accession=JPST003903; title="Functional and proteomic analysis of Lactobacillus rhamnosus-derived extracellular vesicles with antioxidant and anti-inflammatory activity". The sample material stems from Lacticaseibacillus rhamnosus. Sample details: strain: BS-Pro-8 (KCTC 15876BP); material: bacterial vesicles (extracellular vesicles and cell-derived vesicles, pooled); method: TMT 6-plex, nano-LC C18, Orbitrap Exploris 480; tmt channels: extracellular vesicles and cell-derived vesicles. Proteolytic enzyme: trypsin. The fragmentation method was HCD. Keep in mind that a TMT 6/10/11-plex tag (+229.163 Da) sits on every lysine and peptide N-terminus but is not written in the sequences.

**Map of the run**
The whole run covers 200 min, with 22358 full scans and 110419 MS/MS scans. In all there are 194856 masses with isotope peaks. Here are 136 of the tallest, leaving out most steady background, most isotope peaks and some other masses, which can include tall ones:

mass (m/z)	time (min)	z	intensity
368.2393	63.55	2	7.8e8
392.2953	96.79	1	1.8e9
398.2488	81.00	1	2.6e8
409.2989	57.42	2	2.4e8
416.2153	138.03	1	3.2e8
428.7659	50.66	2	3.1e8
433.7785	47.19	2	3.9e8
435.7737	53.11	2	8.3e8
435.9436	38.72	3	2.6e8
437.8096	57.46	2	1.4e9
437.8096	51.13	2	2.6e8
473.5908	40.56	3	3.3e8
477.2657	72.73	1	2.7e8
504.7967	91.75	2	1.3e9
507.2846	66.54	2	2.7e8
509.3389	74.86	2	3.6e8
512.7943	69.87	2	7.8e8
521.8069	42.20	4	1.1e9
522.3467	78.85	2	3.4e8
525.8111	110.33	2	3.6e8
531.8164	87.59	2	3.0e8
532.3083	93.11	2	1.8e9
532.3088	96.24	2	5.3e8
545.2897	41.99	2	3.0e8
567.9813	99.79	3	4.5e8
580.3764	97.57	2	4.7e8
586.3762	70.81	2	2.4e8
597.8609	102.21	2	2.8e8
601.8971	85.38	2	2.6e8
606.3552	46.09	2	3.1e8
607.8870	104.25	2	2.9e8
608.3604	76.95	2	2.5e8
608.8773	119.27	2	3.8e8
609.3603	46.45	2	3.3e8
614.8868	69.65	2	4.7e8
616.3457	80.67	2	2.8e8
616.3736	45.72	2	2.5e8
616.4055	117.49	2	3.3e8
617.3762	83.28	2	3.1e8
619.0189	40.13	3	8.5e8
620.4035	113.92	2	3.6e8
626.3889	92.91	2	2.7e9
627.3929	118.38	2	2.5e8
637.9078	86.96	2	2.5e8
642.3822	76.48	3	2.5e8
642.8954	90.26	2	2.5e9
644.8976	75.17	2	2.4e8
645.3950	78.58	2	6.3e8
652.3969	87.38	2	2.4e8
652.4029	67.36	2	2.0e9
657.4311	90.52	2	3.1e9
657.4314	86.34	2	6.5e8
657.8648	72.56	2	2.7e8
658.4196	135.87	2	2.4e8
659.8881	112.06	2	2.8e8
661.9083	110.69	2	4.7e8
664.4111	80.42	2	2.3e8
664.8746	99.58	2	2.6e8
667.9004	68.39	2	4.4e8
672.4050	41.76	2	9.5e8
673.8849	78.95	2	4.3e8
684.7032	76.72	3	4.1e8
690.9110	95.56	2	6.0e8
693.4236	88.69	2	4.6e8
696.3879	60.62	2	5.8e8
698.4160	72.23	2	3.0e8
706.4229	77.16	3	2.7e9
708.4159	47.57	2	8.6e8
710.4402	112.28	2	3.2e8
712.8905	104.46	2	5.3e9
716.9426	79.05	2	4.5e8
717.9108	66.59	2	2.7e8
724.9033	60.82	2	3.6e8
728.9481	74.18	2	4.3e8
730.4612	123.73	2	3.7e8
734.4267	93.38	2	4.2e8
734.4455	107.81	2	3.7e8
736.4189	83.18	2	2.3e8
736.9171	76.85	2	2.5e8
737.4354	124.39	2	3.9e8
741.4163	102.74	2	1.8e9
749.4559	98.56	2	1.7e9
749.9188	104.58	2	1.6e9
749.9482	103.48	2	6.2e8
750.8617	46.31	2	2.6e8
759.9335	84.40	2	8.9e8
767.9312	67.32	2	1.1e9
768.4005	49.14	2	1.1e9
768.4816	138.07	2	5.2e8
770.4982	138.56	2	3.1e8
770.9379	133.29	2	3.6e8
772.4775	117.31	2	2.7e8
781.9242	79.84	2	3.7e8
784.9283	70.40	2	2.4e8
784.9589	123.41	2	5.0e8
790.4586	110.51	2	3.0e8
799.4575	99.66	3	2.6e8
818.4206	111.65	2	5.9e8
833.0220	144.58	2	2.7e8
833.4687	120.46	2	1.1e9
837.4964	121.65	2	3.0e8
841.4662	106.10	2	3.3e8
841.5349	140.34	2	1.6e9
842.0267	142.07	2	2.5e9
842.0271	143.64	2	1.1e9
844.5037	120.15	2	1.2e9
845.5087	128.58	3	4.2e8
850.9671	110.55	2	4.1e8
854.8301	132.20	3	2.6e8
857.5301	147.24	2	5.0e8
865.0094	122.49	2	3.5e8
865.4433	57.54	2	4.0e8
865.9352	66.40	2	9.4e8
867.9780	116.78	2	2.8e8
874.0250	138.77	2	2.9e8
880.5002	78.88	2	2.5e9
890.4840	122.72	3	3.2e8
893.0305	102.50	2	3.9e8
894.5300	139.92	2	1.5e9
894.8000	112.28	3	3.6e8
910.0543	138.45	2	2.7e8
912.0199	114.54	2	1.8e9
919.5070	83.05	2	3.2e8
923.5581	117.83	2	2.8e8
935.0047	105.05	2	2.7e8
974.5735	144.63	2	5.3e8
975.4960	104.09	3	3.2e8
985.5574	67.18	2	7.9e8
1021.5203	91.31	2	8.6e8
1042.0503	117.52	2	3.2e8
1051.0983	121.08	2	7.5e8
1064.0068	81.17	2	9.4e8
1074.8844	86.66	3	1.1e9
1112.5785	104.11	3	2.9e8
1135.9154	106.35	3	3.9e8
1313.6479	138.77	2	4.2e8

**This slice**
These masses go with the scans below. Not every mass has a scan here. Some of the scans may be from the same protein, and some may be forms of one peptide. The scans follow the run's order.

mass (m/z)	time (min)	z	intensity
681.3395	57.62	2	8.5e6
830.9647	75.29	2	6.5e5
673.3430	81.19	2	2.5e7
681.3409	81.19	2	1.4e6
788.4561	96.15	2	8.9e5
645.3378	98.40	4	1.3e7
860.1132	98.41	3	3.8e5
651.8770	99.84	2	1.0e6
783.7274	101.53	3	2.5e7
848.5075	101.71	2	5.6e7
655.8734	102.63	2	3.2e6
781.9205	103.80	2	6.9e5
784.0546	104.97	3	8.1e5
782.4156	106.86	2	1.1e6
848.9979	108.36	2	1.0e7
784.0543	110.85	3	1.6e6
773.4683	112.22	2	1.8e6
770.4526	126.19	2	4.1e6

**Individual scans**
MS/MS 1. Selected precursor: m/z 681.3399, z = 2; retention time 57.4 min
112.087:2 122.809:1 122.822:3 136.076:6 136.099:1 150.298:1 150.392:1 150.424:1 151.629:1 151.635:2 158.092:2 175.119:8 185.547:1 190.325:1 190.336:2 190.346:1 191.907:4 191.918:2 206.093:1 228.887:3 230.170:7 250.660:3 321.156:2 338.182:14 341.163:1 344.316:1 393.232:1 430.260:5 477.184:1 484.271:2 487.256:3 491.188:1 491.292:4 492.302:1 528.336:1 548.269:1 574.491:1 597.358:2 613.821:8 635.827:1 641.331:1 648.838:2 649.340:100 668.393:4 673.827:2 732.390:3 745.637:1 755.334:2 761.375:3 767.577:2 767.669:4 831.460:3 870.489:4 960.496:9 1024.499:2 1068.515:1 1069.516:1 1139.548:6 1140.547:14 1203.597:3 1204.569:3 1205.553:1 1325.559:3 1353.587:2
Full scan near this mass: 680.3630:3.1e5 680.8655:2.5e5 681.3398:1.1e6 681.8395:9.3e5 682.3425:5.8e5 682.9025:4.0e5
Proposed peptide: GM[Oxidation]NLAYEYR
Confidence in the match: probable, 90%
Explained peaks: 112.087: R-NH3 immonium, 136.076: Y immonium, 158.092: y_1-NH3, 175.119: y_1, 230.170: intact tag, 321.156: y_2-NH3, 338.182: y_2, 484.271: b_3-CH4SO, 548.269: b_3, 597.358: b_4-CH4SO, 649.340: precursor-CH4SO 2+, 668.393: b_5-CH4SO, 732.390: b_5, 831.460: b_6-CH4SO, 960.496: b_7-CH4SO, 1024.499: b_7

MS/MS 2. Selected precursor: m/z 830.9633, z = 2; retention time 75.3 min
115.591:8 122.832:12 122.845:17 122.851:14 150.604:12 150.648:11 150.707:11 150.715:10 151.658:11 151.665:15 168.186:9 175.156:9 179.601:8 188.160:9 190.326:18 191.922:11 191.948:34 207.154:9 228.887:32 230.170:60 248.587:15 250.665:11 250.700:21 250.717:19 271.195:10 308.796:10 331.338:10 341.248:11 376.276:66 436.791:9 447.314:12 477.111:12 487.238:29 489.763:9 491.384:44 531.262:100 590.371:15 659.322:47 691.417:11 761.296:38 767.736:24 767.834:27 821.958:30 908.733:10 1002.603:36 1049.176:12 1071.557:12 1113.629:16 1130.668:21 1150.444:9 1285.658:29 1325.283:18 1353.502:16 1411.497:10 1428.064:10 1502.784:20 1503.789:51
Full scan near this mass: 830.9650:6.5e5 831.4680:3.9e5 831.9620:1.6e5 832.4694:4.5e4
Proposed peptide: GEDQPTLTVDK
Confidence in the match: secure, 99%
Explained peaks: 230.170: intact tag, 376.276: y_1, 531.262: b_3, 590.371: y_3, 659.322: b_4, 691.417: y_4, 821.958: precursor-H2O 2+, 1002.603: y_7, 1071.557: b_8, 1113.629: y_8-NH3, 1130.668: y_8, 1285.658: b_10

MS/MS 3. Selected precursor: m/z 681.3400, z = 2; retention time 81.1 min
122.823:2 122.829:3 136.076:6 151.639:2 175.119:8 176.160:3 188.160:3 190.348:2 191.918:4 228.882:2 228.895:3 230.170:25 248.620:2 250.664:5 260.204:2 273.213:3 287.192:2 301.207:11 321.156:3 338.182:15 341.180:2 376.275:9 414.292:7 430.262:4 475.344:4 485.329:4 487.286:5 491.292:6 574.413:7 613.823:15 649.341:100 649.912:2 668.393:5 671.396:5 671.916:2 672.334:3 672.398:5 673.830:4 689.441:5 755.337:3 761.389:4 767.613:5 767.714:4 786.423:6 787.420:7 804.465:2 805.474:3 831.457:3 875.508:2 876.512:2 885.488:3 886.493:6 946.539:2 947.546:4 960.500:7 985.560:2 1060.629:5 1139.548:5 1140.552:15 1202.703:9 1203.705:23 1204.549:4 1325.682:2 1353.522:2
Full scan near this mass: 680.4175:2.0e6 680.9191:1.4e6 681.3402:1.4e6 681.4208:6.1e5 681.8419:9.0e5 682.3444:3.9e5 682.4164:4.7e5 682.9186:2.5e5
Proposed peptide: GM[Oxidation]NLAYEYR
Confidence in the match: probable, 90%
Explained peaks: 136.076: Y immonium, 175.119: y_1, 230.170: intact tag, 287.192: b_1, 321.156: y_2-NH3, 338.182: y_2, 649.341: precursor-CH4SO 2+, 668.393: b_5-CH4SO, 672.334: precursor-H2O 2+, 831.457: b_6-CH4SO, 960.500: b_7-CH4SO
Likely interfering peptide: ALAADDVVK/2 at m/z 680.41, with 376.275: y_1, 414.292: b_2, 475.344: y_2, 485.329: b_3, 574.413: y_3, 671.396: b_5, 689.441: y_4, 786.423: b_6, 804.465: y_5, 875.508: y_6, 885.488: b_7, 946.539: y_7

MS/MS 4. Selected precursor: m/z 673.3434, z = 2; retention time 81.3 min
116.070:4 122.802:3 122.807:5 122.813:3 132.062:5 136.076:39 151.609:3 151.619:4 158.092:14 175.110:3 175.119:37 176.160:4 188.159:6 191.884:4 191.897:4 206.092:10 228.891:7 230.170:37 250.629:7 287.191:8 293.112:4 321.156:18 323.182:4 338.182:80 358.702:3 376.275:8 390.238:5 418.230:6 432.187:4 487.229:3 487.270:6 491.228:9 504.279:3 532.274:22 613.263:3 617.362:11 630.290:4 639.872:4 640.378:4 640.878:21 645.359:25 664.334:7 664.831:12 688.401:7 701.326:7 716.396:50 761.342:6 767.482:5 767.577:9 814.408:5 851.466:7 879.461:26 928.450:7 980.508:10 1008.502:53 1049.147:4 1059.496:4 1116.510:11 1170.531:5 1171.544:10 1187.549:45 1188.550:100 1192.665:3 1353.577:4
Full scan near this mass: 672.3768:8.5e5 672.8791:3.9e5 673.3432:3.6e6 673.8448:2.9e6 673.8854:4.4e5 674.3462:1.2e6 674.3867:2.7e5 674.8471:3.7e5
Compared with scan 1, this peptide measures about 15.99 Da lighter. Shared peaks include scan 1's y_1 and y_2. Shifted by that mass: that scan's b_3 to 532.274, b_5 to 716.396, b_7 to 1008.502.
Proposed peptide: GMNLAYEYR
Confidence in the match: secure, 99%
Explained peaks: 136.076: Y immonium, 158.092: y_1-NH3, 175.119: y_1, 230.170: intact tag, 287.191: b_1, 293.112: int. YE, 321.156: y_2-NH3, 338.182: y_2, 390.238: a_2, 418.230: b_2, 504.279: a_3, 532.274: b_3, 613.263: y_4-NH3, 617.362: a_4, 630.290: y_4, 645.359: b_4, 664.334: precursor-H2O 2+, 664.831: precursor-NH3 2+, 688.401: a_5, 701.326: y_5, 716.396: b_5, 814.408: y_6, 851.466: a_6, 879.461: b_6, 928.450: y_7, 980.508: a_7, 1008.502: b_7, 1059.496: y_8

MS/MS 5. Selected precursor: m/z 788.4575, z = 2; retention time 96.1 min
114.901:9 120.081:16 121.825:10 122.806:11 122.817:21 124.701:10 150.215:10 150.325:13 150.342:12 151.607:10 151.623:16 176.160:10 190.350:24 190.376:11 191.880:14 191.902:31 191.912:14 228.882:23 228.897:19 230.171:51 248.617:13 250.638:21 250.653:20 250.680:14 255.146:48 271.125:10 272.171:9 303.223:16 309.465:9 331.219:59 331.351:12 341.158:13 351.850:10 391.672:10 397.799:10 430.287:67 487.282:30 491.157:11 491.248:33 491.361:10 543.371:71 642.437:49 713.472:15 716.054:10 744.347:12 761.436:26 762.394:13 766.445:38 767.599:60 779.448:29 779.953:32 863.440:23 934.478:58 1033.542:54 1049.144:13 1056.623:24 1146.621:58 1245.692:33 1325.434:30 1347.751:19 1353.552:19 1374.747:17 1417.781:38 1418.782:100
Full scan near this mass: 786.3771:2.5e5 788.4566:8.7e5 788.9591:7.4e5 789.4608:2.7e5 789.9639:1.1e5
Proposed peptide: TVIVATGGGAFTPR
Confidence in the match: secure, 99%
Explained peaks: 120.081: F immonium, 230.171: intact tag, 255.146: y_2-NH3, 272.171: y_2, 303.223: a_1, 331.219: b_1, 430.287: b_2, 543.371: b_3, 642.437: b_4, 713.472: b_5, 762.394: y_8, 779.448: precursor-H2O 2+, 779.953: precursor-NH3 2+, 863.440: y_9, 934.478: y_10, 1033.542: y_11, 1056.623: b_10, 1146.621: y_12, 1245.692: y_13

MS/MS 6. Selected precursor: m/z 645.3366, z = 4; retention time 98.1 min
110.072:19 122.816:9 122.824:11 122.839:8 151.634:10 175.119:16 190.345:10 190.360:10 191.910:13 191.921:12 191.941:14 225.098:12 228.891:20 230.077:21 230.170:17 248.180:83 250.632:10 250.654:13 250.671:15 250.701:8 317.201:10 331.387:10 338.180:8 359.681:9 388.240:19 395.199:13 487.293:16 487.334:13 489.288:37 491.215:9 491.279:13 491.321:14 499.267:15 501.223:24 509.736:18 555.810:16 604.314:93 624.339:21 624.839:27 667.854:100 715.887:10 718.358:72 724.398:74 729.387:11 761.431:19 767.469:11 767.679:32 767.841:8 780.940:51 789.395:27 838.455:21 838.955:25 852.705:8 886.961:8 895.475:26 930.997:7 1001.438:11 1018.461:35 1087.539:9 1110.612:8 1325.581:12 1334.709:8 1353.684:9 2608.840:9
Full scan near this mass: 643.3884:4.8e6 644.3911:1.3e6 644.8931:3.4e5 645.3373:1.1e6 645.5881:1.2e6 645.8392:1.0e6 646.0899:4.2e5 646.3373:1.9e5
Proposed peptide: SATDNANDLISHLSTQYNRAR selected as M+2
Confidence in the match: probable, 90%
Explained peaks: 110.072: H immonium, 175.119: y_1, 230.170: intact tag, 317.201: b_1, 338.180: int. ISH, 388.240: b_2, 489.288: b_3, 604.314: b_4, 718.358: b_5, 789.395: b_6, 1001.438: b_8-NH3, 1018.461: b_8

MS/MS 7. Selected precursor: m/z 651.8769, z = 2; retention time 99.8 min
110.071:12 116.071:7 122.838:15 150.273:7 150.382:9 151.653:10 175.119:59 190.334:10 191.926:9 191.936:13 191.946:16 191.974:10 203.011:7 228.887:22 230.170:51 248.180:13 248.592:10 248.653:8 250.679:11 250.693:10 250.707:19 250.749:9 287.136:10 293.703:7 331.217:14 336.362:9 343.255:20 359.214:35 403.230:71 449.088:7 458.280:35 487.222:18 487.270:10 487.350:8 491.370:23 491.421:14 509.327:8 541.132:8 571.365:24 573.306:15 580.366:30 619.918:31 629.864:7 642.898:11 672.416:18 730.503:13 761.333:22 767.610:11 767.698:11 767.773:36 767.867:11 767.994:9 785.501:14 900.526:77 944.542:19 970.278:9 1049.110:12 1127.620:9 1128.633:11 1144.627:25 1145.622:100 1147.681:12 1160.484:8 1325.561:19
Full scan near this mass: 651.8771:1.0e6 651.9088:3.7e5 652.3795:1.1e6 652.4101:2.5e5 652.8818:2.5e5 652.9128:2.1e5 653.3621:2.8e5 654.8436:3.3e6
Proposed peptide: EVLTLDVER
Confidence in the match: probable, 85%
Explained peaks: 175.119: y_1, 230.170: intact tag, 287.136: y_2-NH3, 331.217: a_1, 359.214: b_1, 403.230: y_3, 458.280: b_2, 571.365: b_3, 672.416: b_4, 785.501: b_5, 900.526: b_6, 944.542: y_8, 1128.633: b_8

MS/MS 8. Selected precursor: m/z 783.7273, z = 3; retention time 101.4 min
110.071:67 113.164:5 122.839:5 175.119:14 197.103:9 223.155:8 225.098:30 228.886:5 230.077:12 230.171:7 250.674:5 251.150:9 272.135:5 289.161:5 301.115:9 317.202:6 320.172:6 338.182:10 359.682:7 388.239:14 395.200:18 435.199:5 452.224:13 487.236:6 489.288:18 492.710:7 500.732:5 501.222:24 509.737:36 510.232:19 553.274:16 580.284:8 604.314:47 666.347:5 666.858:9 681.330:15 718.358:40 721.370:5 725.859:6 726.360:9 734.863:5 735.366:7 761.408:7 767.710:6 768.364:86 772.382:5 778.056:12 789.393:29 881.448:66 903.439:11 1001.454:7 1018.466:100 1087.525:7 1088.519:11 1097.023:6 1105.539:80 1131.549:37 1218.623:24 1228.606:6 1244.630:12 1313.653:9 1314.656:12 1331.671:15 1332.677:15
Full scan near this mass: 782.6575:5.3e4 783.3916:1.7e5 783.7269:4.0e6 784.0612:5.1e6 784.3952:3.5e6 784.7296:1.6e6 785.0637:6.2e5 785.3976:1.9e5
Proposed peptide: SATDNANDLISHLSTQYNR
Confidence in the match: secure, 99%
Explained peaks: 110.071: H immonium, 175.119: y_1, 197.103: int. SH-CO, 223.155: int. HL-CO, 225.098: int. SH, 230.077: int. DN, 230.171: intact tag, 251.150: int. HL, 272.135: y_2-NH3, 289.161: y_2, 301.115: int. DNA, 317.202: b_1, 320.172: int. ISH-H2O, 338.182: int. ISH, 388.239: b_2, 435.199: y_3-NH3, 452.224: y_3, 489.288: b_3, 553.274: y_9 2+, 580.284: y_4, 604.314: b_4, 681.330: y_5, 718.358: b_5, 725.859: b_12-H2O 2+, 726.360: b_12-H2O 2+ M+1, 734.863: b_12 2+, 735.366: b_12 2+ M+1, 768.364: y_6, 778.056: precursor-NH3 3+, 789.393: b_6, 881.448: y_7, 903.439: b_7, 1018.466: b_8, 1087.525: y_9-H2O, 1088.519: y_9-NH3, 1105.539: y_9, 1131.549: b_9, 1218.623: y_10, 1244.630: b_10, 1313.653: b_11-H2O, 1314.656: b_11-H2O M+1, 1331.671: b_11, 1332.677: b_11 M+1

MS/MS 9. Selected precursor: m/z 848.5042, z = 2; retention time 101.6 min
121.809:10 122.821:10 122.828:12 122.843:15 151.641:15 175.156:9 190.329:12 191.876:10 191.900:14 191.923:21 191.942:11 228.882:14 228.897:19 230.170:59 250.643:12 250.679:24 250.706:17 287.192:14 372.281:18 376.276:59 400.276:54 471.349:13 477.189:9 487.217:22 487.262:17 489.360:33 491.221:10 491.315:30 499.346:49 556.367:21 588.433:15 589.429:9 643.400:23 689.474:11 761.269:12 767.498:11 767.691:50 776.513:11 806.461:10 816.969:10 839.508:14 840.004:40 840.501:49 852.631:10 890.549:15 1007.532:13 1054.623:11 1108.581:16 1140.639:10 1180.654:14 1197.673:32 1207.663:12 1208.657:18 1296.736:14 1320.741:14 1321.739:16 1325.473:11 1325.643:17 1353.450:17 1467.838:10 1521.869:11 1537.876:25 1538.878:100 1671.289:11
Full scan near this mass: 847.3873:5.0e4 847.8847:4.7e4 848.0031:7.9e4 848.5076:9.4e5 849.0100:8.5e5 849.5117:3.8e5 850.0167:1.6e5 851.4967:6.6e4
Proposed peptide: GLVGSYNSTVLK
Confidence in the match: secure, 99%
Explained peaks: 230.170: intact tag, 287.192: b_1, 372.281: a_2, 376.276: y_1, 400.276: b_2, 471.349: a_3, 489.360: y_2, 499.346: b_3, 556.367: b_4, 588.433: y_3, 643.400: b_5, 689.474: y_4, 776.513: y_5, 806.461: b_6, 839.508: precursor-H2O 2+, 840.004: precursor-NH3 2+, 840.501: precursor-NH3 2+ M+1, 890.549: y_6, 1007.532: b_8, 1108.581: b_9, 1140.639: y_8, 1180.654: y_9-NH3, 1197.673: y_9, 1207.663: b_10, 1208.657: b_10 M+1, 1296.736: y_10, 1320.741: b_11, 1321.739: b_11 M+1

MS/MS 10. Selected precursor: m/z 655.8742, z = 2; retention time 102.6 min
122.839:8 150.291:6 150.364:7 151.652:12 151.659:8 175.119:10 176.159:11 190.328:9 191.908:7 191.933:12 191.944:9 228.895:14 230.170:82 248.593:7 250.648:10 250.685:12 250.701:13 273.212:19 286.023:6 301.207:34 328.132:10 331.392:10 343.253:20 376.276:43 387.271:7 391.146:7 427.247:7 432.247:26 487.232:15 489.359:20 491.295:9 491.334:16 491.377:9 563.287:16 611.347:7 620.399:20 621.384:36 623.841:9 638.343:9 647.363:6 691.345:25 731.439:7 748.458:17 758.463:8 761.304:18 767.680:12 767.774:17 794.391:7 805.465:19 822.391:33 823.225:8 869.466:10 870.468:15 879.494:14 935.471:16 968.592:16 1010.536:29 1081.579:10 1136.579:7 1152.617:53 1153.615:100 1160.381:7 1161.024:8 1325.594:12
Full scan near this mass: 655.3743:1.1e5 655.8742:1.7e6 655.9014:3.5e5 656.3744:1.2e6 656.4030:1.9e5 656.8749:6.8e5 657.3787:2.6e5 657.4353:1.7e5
Proposed peptide: AMMQMIK
Confidence in the match: secure, 99%
Explained peaks: 230.170: intact tag, 273.212: a_1, 301.207: b_1, 376.276: y_1, 391.146: int. MMQ, 432.247: b_2, 489.359: y_2, 563.287: b_3, 620.399: y_3, 647.363: precursor-NH3 2+, 691.345: b_4, 731.439: y_4-NH3, 748.458: y_4, 794.391: a_5, 822.391: b_5, 879.494: y_5, 935.471: b_6, 1010.536: y_6

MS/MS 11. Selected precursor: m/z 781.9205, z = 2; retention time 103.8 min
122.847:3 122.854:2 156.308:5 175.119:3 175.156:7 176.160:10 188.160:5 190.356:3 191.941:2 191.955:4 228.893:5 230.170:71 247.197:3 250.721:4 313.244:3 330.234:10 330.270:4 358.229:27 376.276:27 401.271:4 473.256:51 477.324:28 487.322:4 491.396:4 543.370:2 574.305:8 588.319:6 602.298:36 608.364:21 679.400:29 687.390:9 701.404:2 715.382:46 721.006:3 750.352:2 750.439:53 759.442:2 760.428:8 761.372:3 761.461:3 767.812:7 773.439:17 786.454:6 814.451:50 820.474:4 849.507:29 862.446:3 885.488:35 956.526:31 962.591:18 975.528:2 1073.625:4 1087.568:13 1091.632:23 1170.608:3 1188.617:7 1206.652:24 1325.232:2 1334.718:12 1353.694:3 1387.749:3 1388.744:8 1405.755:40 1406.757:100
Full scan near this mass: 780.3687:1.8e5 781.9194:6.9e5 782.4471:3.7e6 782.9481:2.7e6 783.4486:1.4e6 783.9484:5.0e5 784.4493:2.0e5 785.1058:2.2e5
Proposed peptide: GVSDIPTFNEVR
Confidence in the match: probable, 90%
Explained peaks: 175.119: y_1, 230.170: intact tag, 588.319: b_4, 701.404: b_5, 862.446: y_7, 975.528: y_8, 1388.744: b_11

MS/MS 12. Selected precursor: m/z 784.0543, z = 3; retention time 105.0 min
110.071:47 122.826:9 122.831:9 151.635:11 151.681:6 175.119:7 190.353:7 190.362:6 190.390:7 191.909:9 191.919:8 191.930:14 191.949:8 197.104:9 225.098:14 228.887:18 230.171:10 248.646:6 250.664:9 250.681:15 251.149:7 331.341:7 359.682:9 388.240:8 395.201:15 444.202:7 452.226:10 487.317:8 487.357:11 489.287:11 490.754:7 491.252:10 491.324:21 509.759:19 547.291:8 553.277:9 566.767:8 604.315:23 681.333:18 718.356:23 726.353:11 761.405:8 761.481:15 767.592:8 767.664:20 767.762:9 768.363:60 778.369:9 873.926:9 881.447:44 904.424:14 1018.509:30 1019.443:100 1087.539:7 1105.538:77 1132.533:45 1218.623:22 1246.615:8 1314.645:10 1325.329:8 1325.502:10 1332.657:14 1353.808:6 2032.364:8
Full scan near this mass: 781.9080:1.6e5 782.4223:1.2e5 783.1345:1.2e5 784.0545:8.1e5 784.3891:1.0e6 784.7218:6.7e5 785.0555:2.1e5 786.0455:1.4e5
Against scan 8, this peptide measures about 0.98 Da heavier. The peaks in common include that scan's y_1, y_3, y_5, y_6, y_7, y_9, y_9 2+ and y_10. Moved by the same mass: scan 8's b_7 to 904.424, b_8 to 1019.443, b_9 to 1132.533, b_11 to 1332.657.
Proposed peptide: SATDNAN[Deamidated]DLISHLSTQYNR
Confidence in the match: secure, 99%
Explained peaks: 110.071: H immonium, 175.119: y_1, 197.104: int. SH-CO, 225.098: int. SH, 230.171: intact tag, 251.149: int. HL, 388.240: b_2, 452.226: y_3, 489.287: b_3, 509.759: y_8 2+, 553.277: y_9 2+, 604.315: b_4, 681.333: y_5, 718.356: b_5, 726.353: b_12-H2O 2+, 768.363: y_6, 873.926: y_15 2+, 881.447: y_7, 904.424: b_7, 1018.509: y_8, 1019.443: b_8, 1087.539: y_9-H2O, 1105.538: y_9, 1132.533: b_9, 1218.623: y_10, 1314.645: b_11-H2O, 1332.657: b_11

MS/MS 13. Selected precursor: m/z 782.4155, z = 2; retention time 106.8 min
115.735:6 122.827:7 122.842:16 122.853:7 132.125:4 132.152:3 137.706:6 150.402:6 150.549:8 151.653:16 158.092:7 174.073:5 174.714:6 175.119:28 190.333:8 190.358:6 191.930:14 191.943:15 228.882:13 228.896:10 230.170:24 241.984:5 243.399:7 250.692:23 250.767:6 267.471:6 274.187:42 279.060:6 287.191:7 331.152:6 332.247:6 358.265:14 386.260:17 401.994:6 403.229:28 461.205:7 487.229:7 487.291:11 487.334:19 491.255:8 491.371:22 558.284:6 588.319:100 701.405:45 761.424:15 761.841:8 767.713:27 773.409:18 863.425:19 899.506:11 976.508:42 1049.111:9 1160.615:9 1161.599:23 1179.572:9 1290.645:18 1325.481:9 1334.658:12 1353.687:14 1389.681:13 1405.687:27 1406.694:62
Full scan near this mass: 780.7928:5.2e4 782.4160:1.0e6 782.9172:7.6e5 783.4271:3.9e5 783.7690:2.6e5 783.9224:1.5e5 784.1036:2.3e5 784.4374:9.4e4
Compared with scan 11, this peptide measures about 0.99 Da heavier. The peaks in common include scan 11's b_4, b_5 and y_1. Shifted by that mass: that scan's y_7 to 863.425, y_8 to 976.508.
Proposed peptide: GVSDIPTFN[Deamidated]EVR
Confidence in the match: secure, 98%
Explained peaks: 158.092: y_1-NH3, 175.119: y_1, 230.170: intact tag, 274.187: y_2, 287.191: b_1, 358.265: a_2, 386.260: b_2, 403.229: y_3, 461.205: int. PTFN[Deamidated], 588.319: b_4, 701.405: b_5, 773.409: precursor-H2O 2+, 863.425: y_7, 899.506: b_7, 976.508: y_8, 1161.599: b_9, 1290.645: b_10

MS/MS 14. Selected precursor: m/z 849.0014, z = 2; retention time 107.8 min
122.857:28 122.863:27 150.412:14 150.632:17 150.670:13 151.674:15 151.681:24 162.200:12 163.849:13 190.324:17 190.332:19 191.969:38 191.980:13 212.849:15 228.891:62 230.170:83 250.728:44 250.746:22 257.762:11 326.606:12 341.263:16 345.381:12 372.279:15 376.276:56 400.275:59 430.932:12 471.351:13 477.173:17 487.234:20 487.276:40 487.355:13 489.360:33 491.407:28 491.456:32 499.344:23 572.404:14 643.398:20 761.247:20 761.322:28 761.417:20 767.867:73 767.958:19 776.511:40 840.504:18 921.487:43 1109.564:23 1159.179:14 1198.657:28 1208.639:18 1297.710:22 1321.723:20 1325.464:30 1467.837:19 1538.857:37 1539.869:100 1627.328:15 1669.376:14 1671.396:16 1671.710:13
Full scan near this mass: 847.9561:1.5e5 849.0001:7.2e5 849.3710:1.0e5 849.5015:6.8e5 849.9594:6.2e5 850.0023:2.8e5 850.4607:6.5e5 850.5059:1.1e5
Against scan 9, the neutral mass is about 0.99 Da heavier. Shared peaks include that scan's b_2, b_3, b_5, y_1, y_2 and y_5. Moved by the same mass: that scan's b_9 to 1109.564, b_10 to 1208.639, b_11 to 1321.723, y_9 to 1198.657, y_10 to 1297.710.
Proposed peptide: GLVGSYN[Deamidated]STVLK
Confidence in the match: secure, 99%
Explained peaks: 230.170: intact tag, 372.279: a_2, 376.276: y_1, 400.275: b_2, 471.351: a_3, 489.360: y_2, 499.344: b_3, 643.398: b_5, 776.511: y_5, 921.487: b_7, 1109.564: b_9, 1198.657: y_9, 1208.639: b_10, 1297.710: y_10, 1321.723: b_11

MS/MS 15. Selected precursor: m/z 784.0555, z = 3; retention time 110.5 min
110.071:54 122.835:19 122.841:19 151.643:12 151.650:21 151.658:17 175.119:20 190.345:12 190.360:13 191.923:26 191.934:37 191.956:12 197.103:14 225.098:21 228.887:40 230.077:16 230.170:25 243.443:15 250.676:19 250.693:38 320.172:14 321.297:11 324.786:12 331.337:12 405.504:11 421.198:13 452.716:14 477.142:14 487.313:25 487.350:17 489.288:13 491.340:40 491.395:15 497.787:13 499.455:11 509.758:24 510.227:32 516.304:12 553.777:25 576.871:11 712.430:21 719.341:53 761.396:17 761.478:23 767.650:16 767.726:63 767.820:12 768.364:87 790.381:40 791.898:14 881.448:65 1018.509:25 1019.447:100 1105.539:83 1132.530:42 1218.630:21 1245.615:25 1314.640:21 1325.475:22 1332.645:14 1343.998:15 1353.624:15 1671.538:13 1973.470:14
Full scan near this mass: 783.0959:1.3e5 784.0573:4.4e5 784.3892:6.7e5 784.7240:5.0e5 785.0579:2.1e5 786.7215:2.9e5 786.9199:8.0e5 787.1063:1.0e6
Same precursor as scan 12, but 6 min later. A modification may sit on another residue here, which would move the fragments between the two sites. Recurring here: scan 12's b_11, y_1, y_6, y_7, y_8, y_8 2+, y_9 and y_10.
Proposed peptide: SATDN[Deamidated]ANDLISHLSTQYNR
Confidence in the match: secure, 98%
Explained peaks: 110.071: H immonium, 175.119: y_1, 197.103: int. SH-CO, 225.098: int. SH, 230.077: int. ND, 230.170: intact tag, 489.288: b_3, 509.758: y_8 2+, 719.341: b_5, 768.364: y_6, 790.381: b_6, 791.898: b_13 2+, 881.448: y_7, 1018.509: y_8, 1019.447: b_8, 1105.539: y_9, 1132.530: b_9, 1218.630: y_10, 1245.615: b_10, 1314.640: b_11-H2O, 1332.645: b_11

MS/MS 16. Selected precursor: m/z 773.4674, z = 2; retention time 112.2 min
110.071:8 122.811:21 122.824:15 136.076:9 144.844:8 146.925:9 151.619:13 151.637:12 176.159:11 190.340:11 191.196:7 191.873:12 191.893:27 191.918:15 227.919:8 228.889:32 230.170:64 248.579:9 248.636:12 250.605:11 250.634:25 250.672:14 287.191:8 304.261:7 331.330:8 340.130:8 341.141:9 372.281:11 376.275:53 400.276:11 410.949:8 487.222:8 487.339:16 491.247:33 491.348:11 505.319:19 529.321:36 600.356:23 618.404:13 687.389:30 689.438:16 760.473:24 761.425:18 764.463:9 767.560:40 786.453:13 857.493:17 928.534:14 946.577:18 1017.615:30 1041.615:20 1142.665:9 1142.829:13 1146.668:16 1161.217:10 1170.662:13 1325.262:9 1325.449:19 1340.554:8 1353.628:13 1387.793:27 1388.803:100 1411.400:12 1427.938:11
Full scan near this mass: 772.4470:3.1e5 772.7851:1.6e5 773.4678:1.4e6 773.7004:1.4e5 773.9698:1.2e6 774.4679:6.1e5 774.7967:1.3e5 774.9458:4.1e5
Proposed peptide: GLEASVAALEK
Confidence in the match: secure, 99%
Explained peaks: 230.170: intact tag, 287.191: b_1, 372.281: a_2, 376.275: y_1, 400.276: b_2, 505.319: y_2, 529.321: b_3, 600.356: b_4, 618.404: y_3, 687.389: b_5, 689.438: y_4, 760.473: y_5, 764.463: precursor-H2O 2+, 786.453: b_6, 857.493: b_7, 928.534: b_8, 946.577: y_7, 1017.615: y_8, 1041.615: b_9, 1142.665: a_10, 1146.668: y_9, 1170.662: b_10

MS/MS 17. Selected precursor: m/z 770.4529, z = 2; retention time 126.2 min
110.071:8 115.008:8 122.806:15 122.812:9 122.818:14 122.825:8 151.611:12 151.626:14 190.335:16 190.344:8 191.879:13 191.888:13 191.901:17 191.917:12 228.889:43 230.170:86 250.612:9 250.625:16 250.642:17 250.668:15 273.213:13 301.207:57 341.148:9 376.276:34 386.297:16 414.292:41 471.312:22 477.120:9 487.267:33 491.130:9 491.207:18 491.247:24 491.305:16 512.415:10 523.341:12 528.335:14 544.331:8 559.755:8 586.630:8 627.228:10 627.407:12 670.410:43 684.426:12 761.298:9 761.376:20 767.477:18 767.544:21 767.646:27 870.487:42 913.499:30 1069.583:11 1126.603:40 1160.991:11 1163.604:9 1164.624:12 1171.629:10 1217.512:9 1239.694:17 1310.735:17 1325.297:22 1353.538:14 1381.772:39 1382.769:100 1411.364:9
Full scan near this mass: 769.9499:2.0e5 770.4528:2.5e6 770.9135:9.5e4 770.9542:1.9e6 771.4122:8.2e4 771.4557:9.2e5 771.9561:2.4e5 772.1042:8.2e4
Proposed peptide: AIGGVGADFFK
Confidence in the match: secure, 99%
Explained peaks: 230.170: intact tag, 273.213: a_1, 301.207: b_1, 376.276: y_1, 386.297: a_2, 414.292: b_2, 471.312: b_3, 523.341: y_2, 528.335: b_4, 627.407: b_5, 670.410: y_3, 684.426: b_6, 870.487: b_8, 913.499: y_6, 1069.583: y_8, 1126.603: y_9, 1164.624: b_10, 1239.694: y_10

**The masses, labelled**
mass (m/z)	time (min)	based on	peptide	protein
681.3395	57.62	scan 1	GM[Oxidation]NLAYEYR	atpG
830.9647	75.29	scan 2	GEDQPTLTVDK	Ferredoxin--NADP reductase (A0A180BDF5)
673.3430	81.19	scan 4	GMNLAYEYR	atpG
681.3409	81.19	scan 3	GM[Oxidation]NLAYEYR	atpG
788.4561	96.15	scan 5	TVIVATGGGAFTPR	Ferredoxin--NADP reductase (A0A180BDF5)
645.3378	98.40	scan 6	SATDNANDLISHLSTQYNRAR selected as M+2	atpG
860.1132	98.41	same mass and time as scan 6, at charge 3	SATDNANDLISHLSTQYNRAR selected as M+2	atpG
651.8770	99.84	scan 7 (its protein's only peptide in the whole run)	EVLTLDVER	Amidohydrolase (A0AAP8LW83) (rests on one peptide)
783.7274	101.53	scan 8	SATDNANDLISHLSTQYNR	atpG
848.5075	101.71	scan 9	GLVGSYNSTVLK	atpG
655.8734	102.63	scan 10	AMMQMIK	atpG
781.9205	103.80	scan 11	GVSDIPTFNEVR	atpG
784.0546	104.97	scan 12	SATDNAN[Deamidated]DLISHLSTQYNR	atpG
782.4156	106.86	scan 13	GVSDIPTFN[Deamidated]EVR	atpG
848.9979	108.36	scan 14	GLVGSYN[Deamidated]STVLK	atpG
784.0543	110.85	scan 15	SATDN[Deamidated]ANDLISHLSTQYNR	atpG
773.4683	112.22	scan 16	GLEASVAALEK	Ferredoxin--NADP reductase (A0A180BDF5)
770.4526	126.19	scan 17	AIGGVGADFFK	atpG

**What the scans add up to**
- Scans 1, 3, 4, 6, 8, 9, 10, 11, 12, 13, 14, 15 and 17: 7 peptides of ATP synthase gamma chain (atpG, A0A171J9Q0). These scans cover residues 105-123, 136-146, 149-169 and 268-288 of its 307 residues.
- Scans 2, 5 and 16: 3 peptides of Ferredoxin--NADP reductase (BWR10_03800, A0A180BDF5). These scans cover residues 113-126, 190-200 and 230-240 of its 328 residues.